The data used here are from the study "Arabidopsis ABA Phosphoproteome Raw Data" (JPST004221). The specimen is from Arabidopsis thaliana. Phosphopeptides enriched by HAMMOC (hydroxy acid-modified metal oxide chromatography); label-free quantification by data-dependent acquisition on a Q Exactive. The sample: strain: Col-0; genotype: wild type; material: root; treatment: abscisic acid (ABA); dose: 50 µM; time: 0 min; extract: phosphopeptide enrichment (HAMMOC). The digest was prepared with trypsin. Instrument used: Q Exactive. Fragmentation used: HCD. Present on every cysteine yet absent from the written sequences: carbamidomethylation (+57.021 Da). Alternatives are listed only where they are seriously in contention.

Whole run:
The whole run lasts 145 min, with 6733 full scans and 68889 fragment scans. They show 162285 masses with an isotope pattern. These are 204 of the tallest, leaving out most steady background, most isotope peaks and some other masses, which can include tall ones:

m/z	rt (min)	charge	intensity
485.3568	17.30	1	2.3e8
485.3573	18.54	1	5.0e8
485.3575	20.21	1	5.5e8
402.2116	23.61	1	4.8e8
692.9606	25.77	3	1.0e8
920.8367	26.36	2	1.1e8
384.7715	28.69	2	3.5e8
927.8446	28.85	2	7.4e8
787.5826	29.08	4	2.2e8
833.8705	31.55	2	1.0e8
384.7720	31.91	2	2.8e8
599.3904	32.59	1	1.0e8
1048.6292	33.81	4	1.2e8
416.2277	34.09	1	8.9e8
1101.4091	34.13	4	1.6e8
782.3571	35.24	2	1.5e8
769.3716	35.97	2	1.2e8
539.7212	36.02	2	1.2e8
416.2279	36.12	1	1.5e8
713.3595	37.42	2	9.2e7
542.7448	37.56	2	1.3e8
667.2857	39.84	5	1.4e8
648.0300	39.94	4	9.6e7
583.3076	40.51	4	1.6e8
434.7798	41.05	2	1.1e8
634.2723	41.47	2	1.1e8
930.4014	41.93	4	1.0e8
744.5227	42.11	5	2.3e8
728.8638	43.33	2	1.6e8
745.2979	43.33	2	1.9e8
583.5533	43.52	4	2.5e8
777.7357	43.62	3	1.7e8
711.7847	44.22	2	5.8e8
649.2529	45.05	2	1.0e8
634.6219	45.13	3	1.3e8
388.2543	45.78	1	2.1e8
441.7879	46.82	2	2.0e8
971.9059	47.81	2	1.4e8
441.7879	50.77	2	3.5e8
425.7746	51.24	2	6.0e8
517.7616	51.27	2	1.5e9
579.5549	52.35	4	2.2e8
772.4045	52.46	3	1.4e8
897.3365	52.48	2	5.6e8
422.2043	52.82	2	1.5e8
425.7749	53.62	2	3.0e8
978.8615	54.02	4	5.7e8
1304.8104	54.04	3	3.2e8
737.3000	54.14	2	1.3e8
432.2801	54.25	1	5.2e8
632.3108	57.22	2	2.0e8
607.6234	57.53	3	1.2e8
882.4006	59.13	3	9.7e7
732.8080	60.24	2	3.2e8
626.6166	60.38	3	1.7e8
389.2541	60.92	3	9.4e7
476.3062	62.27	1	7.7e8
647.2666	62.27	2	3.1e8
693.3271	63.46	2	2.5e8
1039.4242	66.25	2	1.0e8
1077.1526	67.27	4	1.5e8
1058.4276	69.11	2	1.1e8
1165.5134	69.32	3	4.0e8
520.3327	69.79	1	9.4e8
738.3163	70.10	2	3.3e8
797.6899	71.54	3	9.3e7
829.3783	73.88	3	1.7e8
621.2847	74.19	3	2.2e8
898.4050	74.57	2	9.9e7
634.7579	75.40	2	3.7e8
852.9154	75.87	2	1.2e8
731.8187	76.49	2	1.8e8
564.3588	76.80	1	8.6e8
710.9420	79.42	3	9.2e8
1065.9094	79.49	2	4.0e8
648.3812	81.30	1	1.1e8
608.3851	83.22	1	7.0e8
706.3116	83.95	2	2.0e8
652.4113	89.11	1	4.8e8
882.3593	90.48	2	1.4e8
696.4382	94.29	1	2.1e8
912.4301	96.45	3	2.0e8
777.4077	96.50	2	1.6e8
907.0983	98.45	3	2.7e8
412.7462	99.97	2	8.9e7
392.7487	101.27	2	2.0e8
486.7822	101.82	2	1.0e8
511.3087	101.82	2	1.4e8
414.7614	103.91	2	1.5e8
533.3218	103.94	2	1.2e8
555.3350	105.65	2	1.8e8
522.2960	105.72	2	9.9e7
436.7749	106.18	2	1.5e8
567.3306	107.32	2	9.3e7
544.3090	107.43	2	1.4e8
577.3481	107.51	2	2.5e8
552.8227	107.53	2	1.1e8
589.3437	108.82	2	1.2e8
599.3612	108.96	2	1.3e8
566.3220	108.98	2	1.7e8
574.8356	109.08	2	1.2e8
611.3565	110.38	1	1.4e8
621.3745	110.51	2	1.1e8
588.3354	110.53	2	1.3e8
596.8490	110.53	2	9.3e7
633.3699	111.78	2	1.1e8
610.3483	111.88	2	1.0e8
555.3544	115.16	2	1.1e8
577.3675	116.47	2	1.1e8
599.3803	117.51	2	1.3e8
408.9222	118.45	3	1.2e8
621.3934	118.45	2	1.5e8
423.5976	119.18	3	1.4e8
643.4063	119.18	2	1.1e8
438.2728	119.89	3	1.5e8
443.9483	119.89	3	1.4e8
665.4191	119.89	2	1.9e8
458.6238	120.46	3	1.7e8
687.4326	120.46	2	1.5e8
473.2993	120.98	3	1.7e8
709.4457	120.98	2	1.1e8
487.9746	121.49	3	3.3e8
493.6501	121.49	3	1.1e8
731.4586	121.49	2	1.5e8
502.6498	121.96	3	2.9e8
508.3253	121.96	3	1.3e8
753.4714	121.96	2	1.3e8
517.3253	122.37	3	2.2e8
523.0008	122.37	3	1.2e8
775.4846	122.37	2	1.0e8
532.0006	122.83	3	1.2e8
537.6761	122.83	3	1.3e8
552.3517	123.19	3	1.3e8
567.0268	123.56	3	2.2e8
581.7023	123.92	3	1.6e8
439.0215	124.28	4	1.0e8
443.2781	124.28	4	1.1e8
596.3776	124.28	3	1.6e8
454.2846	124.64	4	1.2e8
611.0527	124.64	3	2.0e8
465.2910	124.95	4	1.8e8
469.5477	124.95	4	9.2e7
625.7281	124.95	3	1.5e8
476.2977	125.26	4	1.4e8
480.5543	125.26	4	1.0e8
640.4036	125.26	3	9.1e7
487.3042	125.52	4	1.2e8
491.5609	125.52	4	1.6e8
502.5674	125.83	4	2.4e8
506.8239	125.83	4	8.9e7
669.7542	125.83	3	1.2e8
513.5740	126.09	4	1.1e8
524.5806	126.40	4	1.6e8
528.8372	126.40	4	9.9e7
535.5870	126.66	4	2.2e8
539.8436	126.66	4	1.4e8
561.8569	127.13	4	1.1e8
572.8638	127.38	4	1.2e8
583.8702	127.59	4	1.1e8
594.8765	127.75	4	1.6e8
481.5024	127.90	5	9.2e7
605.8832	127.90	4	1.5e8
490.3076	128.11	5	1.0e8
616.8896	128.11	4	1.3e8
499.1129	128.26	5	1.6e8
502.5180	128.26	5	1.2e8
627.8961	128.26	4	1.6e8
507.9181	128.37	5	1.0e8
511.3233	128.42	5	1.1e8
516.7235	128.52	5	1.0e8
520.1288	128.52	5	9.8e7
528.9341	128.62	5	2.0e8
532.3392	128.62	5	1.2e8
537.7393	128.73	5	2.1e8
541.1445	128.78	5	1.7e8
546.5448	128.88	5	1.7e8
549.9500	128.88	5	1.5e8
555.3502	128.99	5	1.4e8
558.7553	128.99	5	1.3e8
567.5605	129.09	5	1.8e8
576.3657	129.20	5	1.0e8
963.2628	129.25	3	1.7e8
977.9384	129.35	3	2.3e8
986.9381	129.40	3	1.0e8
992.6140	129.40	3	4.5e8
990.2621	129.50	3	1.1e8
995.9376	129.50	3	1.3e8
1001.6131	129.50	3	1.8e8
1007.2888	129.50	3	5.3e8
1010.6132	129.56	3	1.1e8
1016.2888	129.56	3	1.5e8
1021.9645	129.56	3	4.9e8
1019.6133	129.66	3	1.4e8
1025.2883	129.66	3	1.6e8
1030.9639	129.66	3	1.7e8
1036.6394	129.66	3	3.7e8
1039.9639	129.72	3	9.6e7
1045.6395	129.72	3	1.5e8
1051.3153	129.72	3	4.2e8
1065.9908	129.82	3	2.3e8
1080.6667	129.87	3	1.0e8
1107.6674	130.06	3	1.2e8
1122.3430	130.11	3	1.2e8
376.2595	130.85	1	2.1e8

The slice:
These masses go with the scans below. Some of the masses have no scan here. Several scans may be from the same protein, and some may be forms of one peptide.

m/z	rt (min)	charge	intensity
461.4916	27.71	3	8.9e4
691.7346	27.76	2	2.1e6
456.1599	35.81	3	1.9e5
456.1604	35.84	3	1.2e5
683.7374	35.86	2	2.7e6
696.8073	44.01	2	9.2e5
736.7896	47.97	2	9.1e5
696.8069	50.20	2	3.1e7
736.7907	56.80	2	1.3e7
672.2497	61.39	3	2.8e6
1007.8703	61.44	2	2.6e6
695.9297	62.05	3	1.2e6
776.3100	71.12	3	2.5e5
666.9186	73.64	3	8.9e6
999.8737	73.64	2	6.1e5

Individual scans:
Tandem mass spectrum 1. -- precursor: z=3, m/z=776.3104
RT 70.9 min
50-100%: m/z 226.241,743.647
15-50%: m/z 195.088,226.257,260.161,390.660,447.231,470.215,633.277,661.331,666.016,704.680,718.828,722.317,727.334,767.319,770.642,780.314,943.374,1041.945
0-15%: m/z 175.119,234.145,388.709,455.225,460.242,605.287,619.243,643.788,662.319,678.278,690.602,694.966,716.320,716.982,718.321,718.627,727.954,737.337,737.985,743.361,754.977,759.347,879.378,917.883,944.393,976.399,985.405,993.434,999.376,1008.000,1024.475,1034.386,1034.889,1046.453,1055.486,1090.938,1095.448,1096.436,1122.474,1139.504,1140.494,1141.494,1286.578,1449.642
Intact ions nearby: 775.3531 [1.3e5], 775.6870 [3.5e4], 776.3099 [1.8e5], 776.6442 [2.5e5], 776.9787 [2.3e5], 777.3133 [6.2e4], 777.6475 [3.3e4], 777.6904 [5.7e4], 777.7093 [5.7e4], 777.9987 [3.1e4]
Peak labels: b2 = 195.09, y2 = 260.16, b7²⁺ = 390.66, y8-H3PO4²⁺ = 455.23, b5 = 470.22, a6 = 605.29, y10²⁺ = 619.24, b6 = 633.28, y11-H3PO4²⁺ = 643.79, b7-CH4SO = 716.32, precursor-H3PO4³⁺ = 743.65, precursor-CH4SO³⁺ = 754.98, precursor-NH3³⁺ = 770.64, b7 = 780.31, b8-CH4SO = 879.38, b8 = 943.37, b17-H3PO4²⁺ = 985.41, y9-H3PO4 = 1024.48, b17²⁺ = 1034.39, b17²⁺ M+1 = 1034.89, b18-H3PO4²⁺ = 1041.95, y18-H3PO4²⁺ = 1046.45, b18²⁺ = 1090.94, y10-H3PO4 = 1139.50, y11-H3PO4 = 1286.58, y12-H3PO4 = 1449.64
Call: HGGFAYM[Oxidation]YFDDDES[Phospho]HKAIQ (prob. 0.99)

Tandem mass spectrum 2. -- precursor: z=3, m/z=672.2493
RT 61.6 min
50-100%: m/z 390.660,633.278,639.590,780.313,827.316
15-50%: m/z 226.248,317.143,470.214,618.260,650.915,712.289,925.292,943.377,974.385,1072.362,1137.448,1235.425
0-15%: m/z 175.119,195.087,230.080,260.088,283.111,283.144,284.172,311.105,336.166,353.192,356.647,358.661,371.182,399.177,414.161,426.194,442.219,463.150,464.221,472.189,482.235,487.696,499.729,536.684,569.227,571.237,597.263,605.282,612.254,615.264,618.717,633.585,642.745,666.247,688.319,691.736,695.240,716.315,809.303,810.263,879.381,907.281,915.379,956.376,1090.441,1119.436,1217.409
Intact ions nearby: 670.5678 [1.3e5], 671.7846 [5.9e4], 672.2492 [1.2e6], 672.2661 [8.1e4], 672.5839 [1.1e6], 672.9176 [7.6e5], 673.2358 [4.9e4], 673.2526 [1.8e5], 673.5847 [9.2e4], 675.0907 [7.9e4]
Compared with scan 1, this peptide measures about 312.18 Da lighter. The peaks in common include scan 1's b2, b5, b6, b7, b7²⁺ and b8. Shifted by that mass, divided by the ion's charge: scan 1's y10²⁺ to 463.15 (y7²⁺ here).
Peak labels: b2 = 195.09, internal-YM[Oxidation]-CO = 283.11, y2 = 284.17, internal-YM[Oxidation] = 311.11, b6²⁺ = 317.14, y3-H3PO4 = 353.19, y6-H3PO4²⁺ = 356.65, a4 = 371.18, b7²⁺ = 390.66, b4 = 399.18, y7-H3PO4²⁺ = 414.16, a5 = 442.22, y7²⁺ = 463.15, b5 = 470.21, b8²⁺ = 472.19, y4-H3PO4 = 482.24, y8-H3PO4²⁺ = 487.70, y8²⁺ = 536.68, y9-H3PO4²⁺ = 569.23, y5-H3PO4 = 597.26, a6 = 605.28, b6-H2O = 615.26, b6 = 633.28, precursor-H3PO4³⁺ = 639.59, y10-H3PO4²⁺ = 642.75, precursor-CH4SO³⁺ = 650.92, precursor-H2O³⁺ = 666.25, y10²⁺ = 691.74, y5 = 695.24, y6-H3PO4 = 712.29, b7-CH4SO = 716.32, b7 = 780.31, y6 = 810.26, y7-H3PO4 = 827.32, b8-CH4SO = 879.38, y7-H2O = 907.28, a8 = 915.38, y7 = 925.29, b8 = 943.38, y8-H3PO4 = 974.39, y8 = 1072.36, b9 = 1090.44, y9-H3PO4 = 1137.45, y9-H2O = 1217.41, y9 = 1235.43
Call: HGGFAYM[Oxidation]YFDDDES[Phospho]HK (prob. 0.99)

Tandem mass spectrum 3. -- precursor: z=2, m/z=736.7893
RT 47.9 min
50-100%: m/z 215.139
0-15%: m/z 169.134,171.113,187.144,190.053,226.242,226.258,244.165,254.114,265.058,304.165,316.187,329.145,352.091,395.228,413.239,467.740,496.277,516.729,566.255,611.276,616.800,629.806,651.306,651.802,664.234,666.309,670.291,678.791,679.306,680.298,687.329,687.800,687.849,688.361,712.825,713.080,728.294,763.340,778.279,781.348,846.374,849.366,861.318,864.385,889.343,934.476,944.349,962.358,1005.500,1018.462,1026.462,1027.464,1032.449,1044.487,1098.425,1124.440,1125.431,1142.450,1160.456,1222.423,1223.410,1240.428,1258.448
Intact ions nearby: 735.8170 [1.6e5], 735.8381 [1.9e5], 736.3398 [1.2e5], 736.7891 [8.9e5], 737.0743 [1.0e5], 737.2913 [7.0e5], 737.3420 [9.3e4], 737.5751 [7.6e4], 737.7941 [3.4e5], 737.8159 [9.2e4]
Peak labels: y2 = 215.14, b3-H3PO4 = 254.11, b2 = 265.06, y3 = 316.19, internal-SPSG = 329.15, b3 = 352.09, y4-H2O = 395.23, y4 = 413.24, y5-H3PO4 = 496.28, b7-H3PO4 = 566.26, b7 = 664.23, b8-H3PO4 = 680.30, precursor-H3PO4²⁺ = 687.80, b8 = 778.28, b9-H3PO4 = 781.35, b9-H2O = 861.32, b10-H3PO4 = 962.36, b12-H3PO4 = 1160.46, b12-H2O = 1240.43, b12 = 1258.45
Call: S[Phospho]PSPSGANTT[Phospho]PTPV (prob. 0.75); or SPS[Phospho]PSGANTT[Phospho]PTPV (prob. 0.20)

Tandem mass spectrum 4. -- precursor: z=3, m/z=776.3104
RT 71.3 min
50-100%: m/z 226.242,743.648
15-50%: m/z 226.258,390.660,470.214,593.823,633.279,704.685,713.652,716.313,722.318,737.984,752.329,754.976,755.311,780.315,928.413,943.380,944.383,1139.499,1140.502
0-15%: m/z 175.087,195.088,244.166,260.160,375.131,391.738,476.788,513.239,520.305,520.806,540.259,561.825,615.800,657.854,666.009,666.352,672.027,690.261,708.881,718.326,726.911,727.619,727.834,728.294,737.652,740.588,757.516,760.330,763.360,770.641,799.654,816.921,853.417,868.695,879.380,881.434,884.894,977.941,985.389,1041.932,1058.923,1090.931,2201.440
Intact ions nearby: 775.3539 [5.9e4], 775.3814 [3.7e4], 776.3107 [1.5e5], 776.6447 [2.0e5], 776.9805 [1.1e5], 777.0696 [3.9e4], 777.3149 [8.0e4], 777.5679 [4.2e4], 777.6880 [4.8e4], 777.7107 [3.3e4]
Same precursor as scan 1 and at about the same time. The peaks in common include scan 1's b2, b5, b6, b7, b7²⁺, b8, b18²⁺ and y2.
Peak labels: b2 = 195.09, y2 = 260.16, b7²⁺ = 390.66, b5 = 470.21, b6 = 633.28, b7-CH4SO = 716.31, precursor-H3PO4³⁺ = 743.65, precursor-CH4SO³⁺ = 754.98, precursor-CH4SO³⁺ M+1 = 755.31, precursor-NH3³⁺ = 770.64, b7 = 780.32, b8-CH4SO = 879.38, b8 = 943.38, b8 M+1 = 944.38, b17-H3PO4²⁺ = 985.39, b18-H3PO4²⁺ = 1041.93, b18²⁺ = 1090.93, y10-H3PO4 = 1139.50, y10-H3PO4 M+1 = 1140.50
Call: HGGFAYM[Oxidation]YFDDDES[Phospho]HKAIQ (prob. 0.99)

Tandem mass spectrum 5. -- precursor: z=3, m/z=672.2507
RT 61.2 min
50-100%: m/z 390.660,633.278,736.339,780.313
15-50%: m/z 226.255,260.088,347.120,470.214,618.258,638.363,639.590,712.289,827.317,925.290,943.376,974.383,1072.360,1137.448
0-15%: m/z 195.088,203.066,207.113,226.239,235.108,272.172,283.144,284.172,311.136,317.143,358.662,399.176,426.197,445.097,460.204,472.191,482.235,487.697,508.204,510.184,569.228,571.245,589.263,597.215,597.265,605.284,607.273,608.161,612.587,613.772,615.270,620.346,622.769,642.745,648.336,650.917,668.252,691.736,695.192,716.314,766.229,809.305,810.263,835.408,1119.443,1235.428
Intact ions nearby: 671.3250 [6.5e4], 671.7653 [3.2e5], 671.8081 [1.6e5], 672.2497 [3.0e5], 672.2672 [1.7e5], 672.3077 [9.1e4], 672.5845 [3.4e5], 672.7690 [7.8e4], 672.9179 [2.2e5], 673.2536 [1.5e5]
The same precursor as scan 2 and at about the same time. The peaks in common include scan 2's b8, b8²⁺, y2, y6, y7, y8, y9 and y10²⁺.
Peak labels: b2 = 195.09, internal-AY-CO = 207.11, internal-AY = 235.11, y2 = 284.17, b6²⁺ = 317.14, b7²⁺ = 390.66, b4 = 399.18, b5 = 470.21, b8²⁺ = 472.19, y4-H3PO4 = 482.24, y8-H3PO4²⁺ = 487.70, y9-H3PO4²⁺ = 569.23, y5-H3PO4 = 597.27, a6 = 605.28, b6-H2O = 615.27, b6 = 633.28, precursor-H3PO4³⁺ = 639.59, y10-H3PO4²⁺ = 642.75, precursor-CH4SO³⁺ = 650.92, y10²⁺ = 691.74, y6-H3PO4 = 712.29, b7-CH4SO = 716.31, b7 = 780.31, y6 = 810.26, y7-H3PO4 = 827.32, y7 = 925.29, b8 = 943.38, y8-H3PO4 = 974.38, y8 = 1072.36, y9-H3PO4 = 1137.45, y9 = 1235.43
Call: HGGFAYM[Oxidation]YFDDDES[Phospho]HK (prob. 0.99)

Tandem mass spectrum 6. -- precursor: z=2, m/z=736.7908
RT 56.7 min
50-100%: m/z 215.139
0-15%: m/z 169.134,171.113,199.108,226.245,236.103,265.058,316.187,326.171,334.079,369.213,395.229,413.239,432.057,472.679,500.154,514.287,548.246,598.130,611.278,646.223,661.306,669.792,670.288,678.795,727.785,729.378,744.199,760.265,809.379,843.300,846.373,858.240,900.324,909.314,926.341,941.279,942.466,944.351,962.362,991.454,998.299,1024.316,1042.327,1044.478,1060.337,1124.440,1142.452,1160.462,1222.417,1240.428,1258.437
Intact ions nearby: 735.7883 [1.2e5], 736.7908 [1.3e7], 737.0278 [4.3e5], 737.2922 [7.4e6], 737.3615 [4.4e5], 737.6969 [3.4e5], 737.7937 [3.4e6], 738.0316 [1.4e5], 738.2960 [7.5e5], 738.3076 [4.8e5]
Peak labels: internal-TP-CO = 171.11, internal-TP = 199.11, y2 = 215.14, b2 = 265.06, y3 = 316.19, b3-H3PO4 = 334.08, y4-H2O = 395.23, y4 = 413.24, b3 = 432.06, y5 = 514.29, b5-H2O = 598.13, b7-H3PO4 = 646.22, precursor-H2O²⁺ = 727.79, y7 = 729.38, b7 = 744.20, b8-H3PO4 = 760.27, b8 = 858.24, b9-H2O = 941.28, b10-H3PO4 = 962.36, b10-H2O = 1042.33, b10 = 1060.34, b12-H3PO4 = 1160.46, b12-H2O = 1240.43, b12 = 1258.44
Call: S[Phospho]PS[Phospho]PSGANTTPTPV (prob. 0.98)

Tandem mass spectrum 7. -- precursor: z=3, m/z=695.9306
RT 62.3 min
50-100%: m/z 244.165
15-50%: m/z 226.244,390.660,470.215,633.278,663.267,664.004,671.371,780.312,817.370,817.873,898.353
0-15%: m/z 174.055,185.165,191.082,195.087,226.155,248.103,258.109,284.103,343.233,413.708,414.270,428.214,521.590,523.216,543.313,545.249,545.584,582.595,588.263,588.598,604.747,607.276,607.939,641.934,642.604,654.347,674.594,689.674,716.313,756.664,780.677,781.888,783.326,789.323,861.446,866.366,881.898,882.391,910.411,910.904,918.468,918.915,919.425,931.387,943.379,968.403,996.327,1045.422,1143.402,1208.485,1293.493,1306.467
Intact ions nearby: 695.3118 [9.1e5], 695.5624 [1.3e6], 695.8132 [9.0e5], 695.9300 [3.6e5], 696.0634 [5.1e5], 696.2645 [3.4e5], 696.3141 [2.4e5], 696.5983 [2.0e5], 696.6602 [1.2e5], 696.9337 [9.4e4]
Compared with scan 5, this peptide measures about 71.04 Da heavier. Shared peaks include that scan's b2, b5, b6, b7, b7²⁺ and b8. Moved by the same mass: scan 5's y7 to 996.33 (y8 here), y8 to 1143.40 (y9 here), y9 to 1306.47 (y10 here).
Peak labels: b2 = 195.09, b7²⁺ = 390.66, b5 = 470.22, y9-H3PO4²⁺ = 523.22, y10-H3PO4²⁺ = 604.75, b6 = 633.28, precursor-H3PO4³⁺ = 663.27, precursor-CH4SO³⁺ = 674.59, b7-CH4SO = 716.31, b7 = 780.31, y7-H3PO4 = 783.33, y8-H3PO4 = 898.35, b8 = 943.38, y8 = 996.33, y9-H3PO4 = 1045.42, y9 = 1143.40, y10-H3PO4 = 1208.49, y10 = 1306.47
Call: HGGFAYM[Oxidation]YFDDDES[Phospho]HKA (prob. 0.90)

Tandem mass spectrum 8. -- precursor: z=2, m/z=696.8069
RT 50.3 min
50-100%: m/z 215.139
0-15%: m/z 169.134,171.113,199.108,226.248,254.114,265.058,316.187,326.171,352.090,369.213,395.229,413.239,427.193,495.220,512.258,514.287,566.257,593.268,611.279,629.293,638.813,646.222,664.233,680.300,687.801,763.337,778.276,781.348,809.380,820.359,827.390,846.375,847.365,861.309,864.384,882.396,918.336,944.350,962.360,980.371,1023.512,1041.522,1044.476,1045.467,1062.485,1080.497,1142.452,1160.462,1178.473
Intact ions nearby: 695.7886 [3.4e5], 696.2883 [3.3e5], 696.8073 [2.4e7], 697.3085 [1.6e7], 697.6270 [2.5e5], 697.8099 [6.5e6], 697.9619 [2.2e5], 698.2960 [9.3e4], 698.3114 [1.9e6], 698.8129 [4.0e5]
Relative to scan 6, this peptide measures about 79.97 Da lighter. Shared peaks include scan 6's b2, y2, y3, y4 and y5. Shifted by that mass: that scan's b3 to 352.09, b7 to 664.23, b8 to 778.28, b10 to 980.37, b12 to 1178.47.
Peak labels: internal-TP-CO = 171.11, internal-TP = 199.11, y2 = 215.14, b3-H3PO4 = 254.11, b2 = 265.06, y3 = 316.19, b3 = 352.09, y4-H2O = 395.23, y4 = 413.24, internal-PSGAN = 427.19, b6-H3PO4 = 495.22, y5 = 514.29, b7-H3PO4 = 566.26, b7-H2O = 646.22, b7 = 664.23, b8-H3PO4 = 680.30, precursor-H2O²⁺ = 687.80, b8 = 778.28, b9-H3PO4 = 781.35, b9-H2O = 861.31, b10-H3PO4 = 882.40, b10-H2O = 962.36, b10 = 980.37, y11-H2O = 1023.51, y11 = 1041.52, b12-H3PO4 = 1080.50, b12-H2O = 1160.46, b12 = 1178.47
Call: S[Phospho]PSPSGANTTPTPV (prob. 0.85); or SPS[Phospho]PSGANTTPTPV (prob. 0.10)

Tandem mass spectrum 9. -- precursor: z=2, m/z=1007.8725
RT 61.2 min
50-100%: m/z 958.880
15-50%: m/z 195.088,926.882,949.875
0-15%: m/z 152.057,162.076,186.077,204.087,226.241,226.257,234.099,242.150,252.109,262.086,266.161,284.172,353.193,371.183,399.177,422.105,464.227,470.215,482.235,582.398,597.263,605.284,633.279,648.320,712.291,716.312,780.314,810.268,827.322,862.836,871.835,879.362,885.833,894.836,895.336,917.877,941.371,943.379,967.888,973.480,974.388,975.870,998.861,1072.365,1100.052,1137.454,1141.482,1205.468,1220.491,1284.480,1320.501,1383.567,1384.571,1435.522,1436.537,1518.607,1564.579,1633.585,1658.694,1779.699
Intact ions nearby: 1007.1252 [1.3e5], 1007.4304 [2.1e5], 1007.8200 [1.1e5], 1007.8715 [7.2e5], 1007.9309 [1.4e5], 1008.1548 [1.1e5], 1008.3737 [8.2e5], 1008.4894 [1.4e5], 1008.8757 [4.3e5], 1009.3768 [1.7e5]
Same neutral mass as scan 5, in a different charge state and at about the same time. Shared peaks include scan 5's b4, b5, b6, b7, b8, y2, y6 and y8.
Peak labels: b2 = 195.09, b3-H2O = 234.10, b3 = 252.11, y2-H2O = 266.16, y2 = 284.17, y3-H3PO4 = 353.19, a4 = 371.18, b4 = 399.18, b5 = 470.22, y4-H3PO4 = 482.24, y5-H3PO4 = 597.26, a6 = 605.28, b6 = 633.28, y6-H3PO4 = 712.29, b7-CH4SO = 716.31, b7 = 780.31, y6 = 810.27, y7-H3PO4 = 827.32, b15-H3PO4²⁺ = 885.83, b8 = 943.38, precursor-H3PO4²⁺ = 958.88, y8-H3PO4 = 974.39, precursor-CH4SO²⁺ = 975.87, precursor-H2O²⁺ = 998.86, y8 = 1072.37, y9-H3PO4 = 1137.45, b10-CH4SO = 1141.48, b10 = 1205.47, y10-H3PO4 = 1284.48, b11 = 1320.50, b12 = 1435.52, b12 M+1 = 1436.54, b13 = 1564.58, b14-H3PO4 = 1633.59, y15-H3PO4 = 1779.70
Call: HGGFAYM[Oxidation]YFDDDES[Phospho]HK (prob. 0.99)

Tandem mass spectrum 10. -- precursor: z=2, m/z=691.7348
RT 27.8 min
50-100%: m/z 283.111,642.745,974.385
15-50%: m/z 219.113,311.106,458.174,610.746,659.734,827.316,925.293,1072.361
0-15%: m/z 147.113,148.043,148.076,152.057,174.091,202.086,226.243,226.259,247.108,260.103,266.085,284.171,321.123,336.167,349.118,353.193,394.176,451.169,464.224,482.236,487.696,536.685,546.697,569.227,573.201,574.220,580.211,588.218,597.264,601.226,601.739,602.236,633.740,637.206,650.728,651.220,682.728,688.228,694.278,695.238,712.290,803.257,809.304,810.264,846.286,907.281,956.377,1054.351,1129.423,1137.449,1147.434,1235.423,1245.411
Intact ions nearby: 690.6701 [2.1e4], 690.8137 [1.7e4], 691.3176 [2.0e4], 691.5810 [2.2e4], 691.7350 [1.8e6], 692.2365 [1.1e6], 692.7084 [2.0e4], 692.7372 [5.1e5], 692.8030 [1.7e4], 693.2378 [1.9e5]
Relative to scan 2, the neutral mass is about 632.27 Da lighter. The peaks in common include scan 2's y2, y5, y6, y7, y8, y8²⁺ and y9. Shifted by that mass: that scan's b8 to 311.11 (b2 here), b9 to 458.17 (b3 here).
Peak labels: y1 = 147.11, b2-CH4SO = 247.11, a2 = 283.11, y2 = 284.17, b2 = 311.11, y3-H3PO4 = 353.19, b3-CH4SO = 394.18, y3 = 451.17, b3 = 458.17, y4-H3PO4 = 482.24, y8-H3PO4²⁺ = 487.70, y8²⁺ = 536.69, y9-H3PO4²⁺ = 569.23, b4 = 573.20, y4 = 580.21, y5-H3PO4 = 597.26, precursor-H3PO4²⁺ = 642.75, precursor-CH4SO²⁺ = 659.73, precursor-H2O²⁺ = 682.73, b5 = 688.23, y5 = 695.24, y6-H3PO4 = 712.29, b6 = 803.26, y6 = 810.26, y7-H3PO4 = 827.32, y7-H2O = 907.28, y7 = 925.29, y8-H3PO4 = 974.39, y8-H2O = 1054.35, y8 = 1072.36, y9-H3PO4 = 1137.45, y9 = 1235.42
Call: M[Oxidation]YFDDDES[Phospho]HK (prob. 0.99)

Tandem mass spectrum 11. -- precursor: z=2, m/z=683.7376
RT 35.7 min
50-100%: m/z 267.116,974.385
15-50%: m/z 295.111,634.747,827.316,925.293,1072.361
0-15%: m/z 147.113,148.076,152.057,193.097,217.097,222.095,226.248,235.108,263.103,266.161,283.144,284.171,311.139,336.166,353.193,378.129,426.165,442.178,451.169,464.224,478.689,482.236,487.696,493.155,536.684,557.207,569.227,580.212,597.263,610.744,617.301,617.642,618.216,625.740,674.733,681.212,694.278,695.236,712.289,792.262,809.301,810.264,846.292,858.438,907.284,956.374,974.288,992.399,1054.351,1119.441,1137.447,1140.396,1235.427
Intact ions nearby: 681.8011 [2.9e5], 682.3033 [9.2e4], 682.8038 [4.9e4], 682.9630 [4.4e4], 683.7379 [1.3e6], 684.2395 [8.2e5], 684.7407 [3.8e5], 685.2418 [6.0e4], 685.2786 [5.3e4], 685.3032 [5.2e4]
Relative to scan 10, this peptide measures about 15.99 Da lighter. The peaks in common include scan 10's y3, y4, y5, y6, y7, y8, y8²⁺ and y9. Moved by the same mass: that scan's b2 to 295.11, b3 to 442.18, b4 to 557.21.
Peak labels: y1 = 147.11, internal-FD-CO = 235.11, internal-FD = 263.10, y2-H2O = 266.16, a2 = 267.12, internal-YF-CO = 283.14, y2 = 284.17, b2 = 295.11, internal-YF = 311.14, y3-H3PO4 = 353.19, internal-FDD = 378.13, internal-YFD = 426.17, b3 = 442.18, y3 = 451.17, y4-H3PO4 = 482.24, y8-H3PO4²⁺ = 487.70, internal-FDDD = 493.16, y8²⁺ = 536.68, b4 = 557.21, y9-H3PO4²⁺ = 569.23, y4 = 580.21, y5-H3PO4 = 597.26, y9²⁺ = 618.22, precursor-H3PO4²⁺ = 634.75, precursor-H2O²⁺ = 674.73, y5 = 695.24, y6-H3PO4 = 712.29, y6-H2O = 792.26, y6 = 810.26, y7-H3PO4 = 827.32, y7-H2O = 907.28, y7 = 925.29, y8-H3PO4 = 974.39, y8-H2O = 1054.35, y8 = 1072.36, y9-H3PO4 = 1137.45, y9 = 1235.43
Call: MYFDDDES[Phospho]HK (prob. 0.99)

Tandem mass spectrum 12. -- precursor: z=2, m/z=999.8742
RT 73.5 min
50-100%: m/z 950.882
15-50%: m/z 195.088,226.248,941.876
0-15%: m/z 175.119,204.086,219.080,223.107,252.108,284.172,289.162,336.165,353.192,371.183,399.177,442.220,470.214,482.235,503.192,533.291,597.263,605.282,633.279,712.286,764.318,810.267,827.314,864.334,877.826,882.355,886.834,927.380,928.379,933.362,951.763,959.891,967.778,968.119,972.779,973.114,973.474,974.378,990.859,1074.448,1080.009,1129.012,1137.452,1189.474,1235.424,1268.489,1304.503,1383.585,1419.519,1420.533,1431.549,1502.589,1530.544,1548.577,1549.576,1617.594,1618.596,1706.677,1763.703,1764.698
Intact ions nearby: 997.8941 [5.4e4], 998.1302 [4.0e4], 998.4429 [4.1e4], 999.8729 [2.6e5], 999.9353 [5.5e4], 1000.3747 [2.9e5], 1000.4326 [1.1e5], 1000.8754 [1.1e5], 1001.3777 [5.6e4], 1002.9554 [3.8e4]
Relative to scan 2, the neutral mass is about 15.99 Da lighter. Recurring here: that scan's b2, b4, b5, b6, y2, y6 and y9. Shifted by that mass: that scan's b7 to 764.32, b8 to 927.38, b9 to 1074.45.
Peak labels: b2 = 195.09, b3 = 252.11, y2 = 284.17, y3-H3PO4 = 353.19, a4 = 371.18, b4 = 399.18, a5 = 442.22, b5 = 470.21, y4-H3PO4 = 482.24, y5-H3PO4 = 597.26, a6 = 605.28, b6 = 633.28, y6-H3PO4 = 712.29, b7 = 764.32, y6 = 810.27, y7-H3PO4 = 827.31, b15-H3PO4²⁺ = 877.83, y15-H3PO4²⁺ = 882.36, b8 = 927.38, b8 M+1 = 928.38, precursor-H3PO4²⁺ = 950.88, y8-H3PO4 = 974.38, precursor-H2O²⁺ = 990.86, b9 = 1074.45, y9-H3PO4 = 1137.45, b10 = 1189.47, y9 = 1235.42, y10-H3PO4 = 1268.49, b11 = 1304.50, b12 = 1419.52, b12 M+1 = 1420.53, y11-H3PO4 = 1431.55, y12-H3PO4 = 1502.59, b13 = 1548.58, b13 M+1 = 1549.58, b14-H3PO4 = 1617.59, b14-H3PO4 M+1 = 1618.60, y14-H3PO4 = 1706.68, y15-H3PO4 = 1763.70, y15-H3PO4 M+1 = 1764.70
Call: HGGFAYMYFDDDES[Phospho]HK (prob. 0.99)

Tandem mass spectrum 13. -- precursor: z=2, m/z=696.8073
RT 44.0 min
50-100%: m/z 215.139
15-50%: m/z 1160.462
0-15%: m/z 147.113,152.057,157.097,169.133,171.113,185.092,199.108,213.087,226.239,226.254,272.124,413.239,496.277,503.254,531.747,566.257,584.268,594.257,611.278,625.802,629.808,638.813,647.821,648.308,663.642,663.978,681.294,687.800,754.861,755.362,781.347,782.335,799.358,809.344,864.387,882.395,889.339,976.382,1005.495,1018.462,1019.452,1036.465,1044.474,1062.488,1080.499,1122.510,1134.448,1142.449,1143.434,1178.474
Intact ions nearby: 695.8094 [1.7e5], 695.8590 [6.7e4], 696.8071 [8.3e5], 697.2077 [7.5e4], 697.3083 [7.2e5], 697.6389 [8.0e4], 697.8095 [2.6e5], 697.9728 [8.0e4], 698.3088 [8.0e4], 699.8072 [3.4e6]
Same precursor as scan 8, but 6 min earlier. A modification may sit on another residue here, which would move the fragments between the two sites. The peaks in common include scan 8's b12, y2 and y4.
Peak labels: a2 = 157.10, internal-PT-CO = 171.11, b2 = 185.09, internal-PT = 199.11, y2 = 215.14, b3 = 272.12, y4 = 413.24, y5-H3PO4 = 496.28, b7-H2O = 566.26, b7 = 584.27, y5 = 594.26, precursor-H3PO4²⁺ = 647.82, precursor-H2O²⁺ = 687.80, b9-H2O = 781.35, b9-NH3 = 782.34, b9 = 799.36, y7 = 809.34, b10-H3PO4 = 882.40, b12-H3PO4 = 1080.50, b12-H2O = 1160.46, b12 = 1178.47
Call: SPSPSGANTT[Phospho]PTPV (prob. 0.90)

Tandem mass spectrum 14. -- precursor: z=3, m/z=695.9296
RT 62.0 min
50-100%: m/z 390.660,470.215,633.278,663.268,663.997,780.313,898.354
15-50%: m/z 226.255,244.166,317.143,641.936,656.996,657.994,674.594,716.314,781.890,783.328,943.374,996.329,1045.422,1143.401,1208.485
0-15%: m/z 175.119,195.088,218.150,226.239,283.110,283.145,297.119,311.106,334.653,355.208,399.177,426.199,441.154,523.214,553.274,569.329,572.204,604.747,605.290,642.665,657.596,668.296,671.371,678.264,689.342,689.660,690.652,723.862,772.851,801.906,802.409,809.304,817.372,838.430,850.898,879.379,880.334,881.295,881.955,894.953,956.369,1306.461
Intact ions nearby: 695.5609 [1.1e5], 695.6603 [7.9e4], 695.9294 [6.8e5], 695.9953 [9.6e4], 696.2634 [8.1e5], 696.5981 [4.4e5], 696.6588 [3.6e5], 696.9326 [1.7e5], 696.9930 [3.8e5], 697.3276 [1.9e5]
Same precursor as scan 7 and at about the same time. The peaks in common include scan 7's b5, b6, b7, b7²⁺, b8, y8, y9 and y10.
Peak labels: b2 = 195.09, y2 = 218.15, internal-YM[Oxidation]-CO = 283.11, internal-YM[Oxidation] = 311.11, b6²⁺ = 317.14, y6-H3PO4²⁺ = 334.65, y3 = 355.21, b7²⁺ = 390.66, b4 = 399.18, y7²⁺ = 441.15, b5 = 470.22, y9-H3PO4²⁺ = 523.21, y5-H3PO4 = 553.27, y9²⁺ = 572.20, y10-H3PO4²⁺ = 604.75, b6 = 633.28, precursor-H3PO4³⁺ = 663.27, y6-H3PO4 = 668.30, precursor-CH4SO³⁺ = 674.59, y11-H3PO4²⁺ = 678.26, b7-CH4SO = 716.31, b7 = 780.31, y7-H3PO4 = 783.33, b8-CH4SO = 879.38, y7 = 881.30, y8-H3PO4 = 898.35, b8 = 943.37, y8 = 996.33, y9-H3PO4 = 1045.42, y9 = 1143.40, y10-H3PO4 = 1208.49, y10 = 1306.46
Call: HGGFAYM[Oxidation]YFDDDES[Phospho]HKA (prob. 0.99)

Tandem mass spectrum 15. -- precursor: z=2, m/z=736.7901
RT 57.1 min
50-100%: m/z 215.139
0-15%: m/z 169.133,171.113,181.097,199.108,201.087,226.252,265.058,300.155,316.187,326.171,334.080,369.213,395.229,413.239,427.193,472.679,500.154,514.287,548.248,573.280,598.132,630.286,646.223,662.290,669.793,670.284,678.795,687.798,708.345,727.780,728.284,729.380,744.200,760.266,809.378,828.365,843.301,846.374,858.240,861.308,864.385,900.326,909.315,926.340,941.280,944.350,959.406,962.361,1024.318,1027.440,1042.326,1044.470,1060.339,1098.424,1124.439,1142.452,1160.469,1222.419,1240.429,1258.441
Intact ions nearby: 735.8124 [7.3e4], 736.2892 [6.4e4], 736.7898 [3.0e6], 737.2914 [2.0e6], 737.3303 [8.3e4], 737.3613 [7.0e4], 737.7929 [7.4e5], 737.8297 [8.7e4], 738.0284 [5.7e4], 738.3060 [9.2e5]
Same precursor as scan 6 and at about the same time. The peaks in common include that scan's b8, b10, b12, y2, y3, y4, y5 and y7.
Peak labels: internal-TP-CO = 171.11, internal-TP-H2O = 181.10, internal-TP = 199.11, y2 = 215.14, b2 = 265.06, internal-TTP = 300.16, y3 = 316.19, b3-H3PO4 = 334.08, y4-H2O = 395.23, y4 = 413.24, internal-PSGAN = 427.19, y5 = 514.29, b5-H2O = 598.13, b7-H3PO4 = 646.22, precursor-H3PO4²⁺ = 687.80, precursor-H2O²⁺ = 727.78, precursor-H2O²⁺ M+1 = 728.28, y7 = 729.38, b7 = 744.20, b8-H3PO4 = 760.27, b8 = 858.24, b9-H3PO4 = 861.31, b9-H2O = 941.28, b10-H3PO4 = 962.36, b10-H2O = 1042.33, b10 = 1060.34, b12-H3PO4 = 1160.47, b12-H2O = 1240.43, b12 = 1258.44
Call: S[Phospho]PS[Phospho]PSGANTTPTPV (prob. 0.95)

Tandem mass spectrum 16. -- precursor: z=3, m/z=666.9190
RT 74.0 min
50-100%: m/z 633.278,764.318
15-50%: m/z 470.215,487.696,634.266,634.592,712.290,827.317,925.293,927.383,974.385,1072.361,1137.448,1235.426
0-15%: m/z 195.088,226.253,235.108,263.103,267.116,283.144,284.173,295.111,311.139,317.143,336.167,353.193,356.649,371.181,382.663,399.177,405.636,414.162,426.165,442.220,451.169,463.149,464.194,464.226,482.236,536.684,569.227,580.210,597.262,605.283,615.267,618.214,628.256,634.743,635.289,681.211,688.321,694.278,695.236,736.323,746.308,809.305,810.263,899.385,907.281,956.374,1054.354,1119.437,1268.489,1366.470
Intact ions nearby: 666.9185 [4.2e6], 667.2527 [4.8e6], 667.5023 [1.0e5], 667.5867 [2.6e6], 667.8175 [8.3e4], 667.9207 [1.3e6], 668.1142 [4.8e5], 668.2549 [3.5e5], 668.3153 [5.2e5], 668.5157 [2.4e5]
Same neutral mass as scan 12, in a different charge state. Shared peaks include that scan's b4, b5, b6, b7, b8, y2, y6 and y9.
Peak labels: b2 = 195.09, internal-AY = 235.11, internal-FD = 263.10, internal-YM-CO = 267.12, internal-YF-CO = 283.14, y2 = 284.17, internal-YM = 295.11, internal-YF = 311.14, b6²⁺ = 317.14, y3-H3PO4 = 353.19, y6-H3PO4²⁺ = 356.65, a4 = 371.18, b7²⁺ = 382.66, b4 = 399.18, y6²⁺ = 405.64, y7-H3PO4²⁺ = 414.16, internal-YFD = 426.17, a5 = 442.22, y3 = 451.17, y7²⁺ = 463.15, b8²⁺ = 464.19, b5 = 470.22, y4-H3PO4 = 482.24, y8-H3PO4²⁺ = 487.70, y8²⁺ = 536.68, y9-H3PO4²⁺ = 569.23, y4 = 580.21, y5-H3PO4 = 597.26, a6 = 605.28, b6-H2O = 615.27, y9²⁺ = 618.21, b6 = 633.28, y10-H3PO4²⁺ = 634.74, y5 = 695.24, y6-H3PO4 = 712.29, a7 = 736.32, b7-H2O = 746.31, b7 = 764.32, b14-H3PO4²⁺ = 809.31, y6 = 810.26, y7-H3PO4 = 827.32, a8 = 899.39, y7-H2O = 907.28, y7 = 925.29, b8 = 927.38, y8-H3PO4 = 974.39, y8-H2O = 1054.35, y8 = 1072.36, y9-H3PO4 = 1137.45, y9 = 1235.43, y10-H3PO4 = 1268.49, y10 = 1366.47
Call: HGGFAYMYFDDDES[Phospho]HK (prob. 0.99)

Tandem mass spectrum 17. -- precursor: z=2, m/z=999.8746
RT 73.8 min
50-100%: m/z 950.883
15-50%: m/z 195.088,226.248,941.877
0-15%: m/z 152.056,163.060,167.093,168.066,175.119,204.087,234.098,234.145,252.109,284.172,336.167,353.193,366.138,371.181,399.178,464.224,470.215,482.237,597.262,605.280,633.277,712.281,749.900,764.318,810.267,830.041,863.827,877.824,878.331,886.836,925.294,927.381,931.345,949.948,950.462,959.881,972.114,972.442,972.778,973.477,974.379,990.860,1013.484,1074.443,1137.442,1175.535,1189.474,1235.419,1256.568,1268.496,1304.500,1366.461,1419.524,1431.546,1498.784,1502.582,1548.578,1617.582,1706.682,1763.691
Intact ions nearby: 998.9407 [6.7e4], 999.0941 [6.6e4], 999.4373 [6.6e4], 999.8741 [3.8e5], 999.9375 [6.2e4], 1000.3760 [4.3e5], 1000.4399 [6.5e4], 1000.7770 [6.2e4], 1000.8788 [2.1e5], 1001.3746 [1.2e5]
Same neutral mass as scan 16, in a different charge state and at about the same time. The peaks in common include scan 16's b6, b7, b8, y2, y6, y7, y9 and y10.
Peak labels: a2 = 167.09, b2 = 195.09, b3-H2O = 234.10, b3 = 252.11, y2 = 284.17, y3-H3PO4 = 353.19, a4 = 371.18, b4 = 399.18, b5 = 470.22, y4-H3PO4 = 482.24, y5-H3PO4 = 597.26, a6 = 605.28, b6 = 633.28, y6-H3PO4 = 712.28, b7 = 764.32, y6 = 810.27, b15-H3PO4²⁺ = 877.82, b15-H3PO4²⁺ M+1 = 878.33, y7 = 925.29, b8 = 927.38, y15²⁺ = 931.35, precursor-H3PO4²⁺ = 950.88, y8-H3PO4 = 974.38, precursor-H2O²⁺ = 990.86, b9 = 1074.44, y9-H3PO4 = 1137.44, b10 = 1189.47, y9 = 1235.42, y10-H3PO4 = 1268.50, b11 = 1304.50, y10 = 1366.46, b12 = 1419.52, y11-H3PO4 = 1431.55, y12-H3PO4 = 1502.58, b13 = 1548.58, b14-H3PO4 = 1617.58, y14-H3PO4 = 1706.68, y15-H3PO4 = 1763.69
Call: HGGFAYMYFDDDES[Phospho]HK (prob. 0.99)

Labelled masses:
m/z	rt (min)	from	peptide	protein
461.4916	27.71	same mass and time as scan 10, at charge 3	M[Oxidation]YFDDDES[Phospho]HK	AMT1-1
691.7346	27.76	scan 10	M[Oxidation]YFDDDES[Phospho]HK	AMT1-1
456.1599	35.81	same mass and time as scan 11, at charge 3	MYFDDDES[Phospho]HK	AMT1-1
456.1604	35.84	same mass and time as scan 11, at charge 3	MYFDDDES[Phospho]HK	AMT1-1
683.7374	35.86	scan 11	MYFDDDES[Phospho]HK	AMT1-1
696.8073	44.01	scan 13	SPSPSGANTT[Phospho]PTPV	AMT1-1
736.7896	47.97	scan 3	S[Phospho]PSPSGANTT[Phospho]PTPV (site uncertain)	AMT1-1
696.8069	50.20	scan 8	S[Phospho]PSPSGANTTPTPV (site uncertain)	AMT1-1
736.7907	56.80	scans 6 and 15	S[Phospho]PS[Phospho]PSGANTTPTPV	AMT1-1
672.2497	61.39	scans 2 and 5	HGGFAYM[Oxidation]YFDDDES[Phospho]HK	AMT1-1
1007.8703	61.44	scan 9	HGGFAYM[Oxidation]YFDDDES[Phospho]HK	AMT1-1
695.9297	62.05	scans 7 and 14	HGGFAYM[Oxidation]YFDDDES[Phospho]HKA	AMT1-1
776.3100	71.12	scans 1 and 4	HGGFAYM[Oxidation]YFDDDES[Phospho]HKAIQ	AMT1-1
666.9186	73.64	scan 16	HGGFAYMYFDDDES[Phospho]HK	AMT1-1
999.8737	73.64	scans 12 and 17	HGGFAYMYFDDDES[Phospho]HK	AMT1-1

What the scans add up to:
- Scans 1, 2, 3, 4, 5, 6, 7, 8, 9, 10, 11, 12, 13, 14, 15, 16 and 17: 5 peptides of Ammonium transporter 1 member 1 (AMT1-1, P54144). These scans cover residues 462-480 and 488-501 of its 501 residues.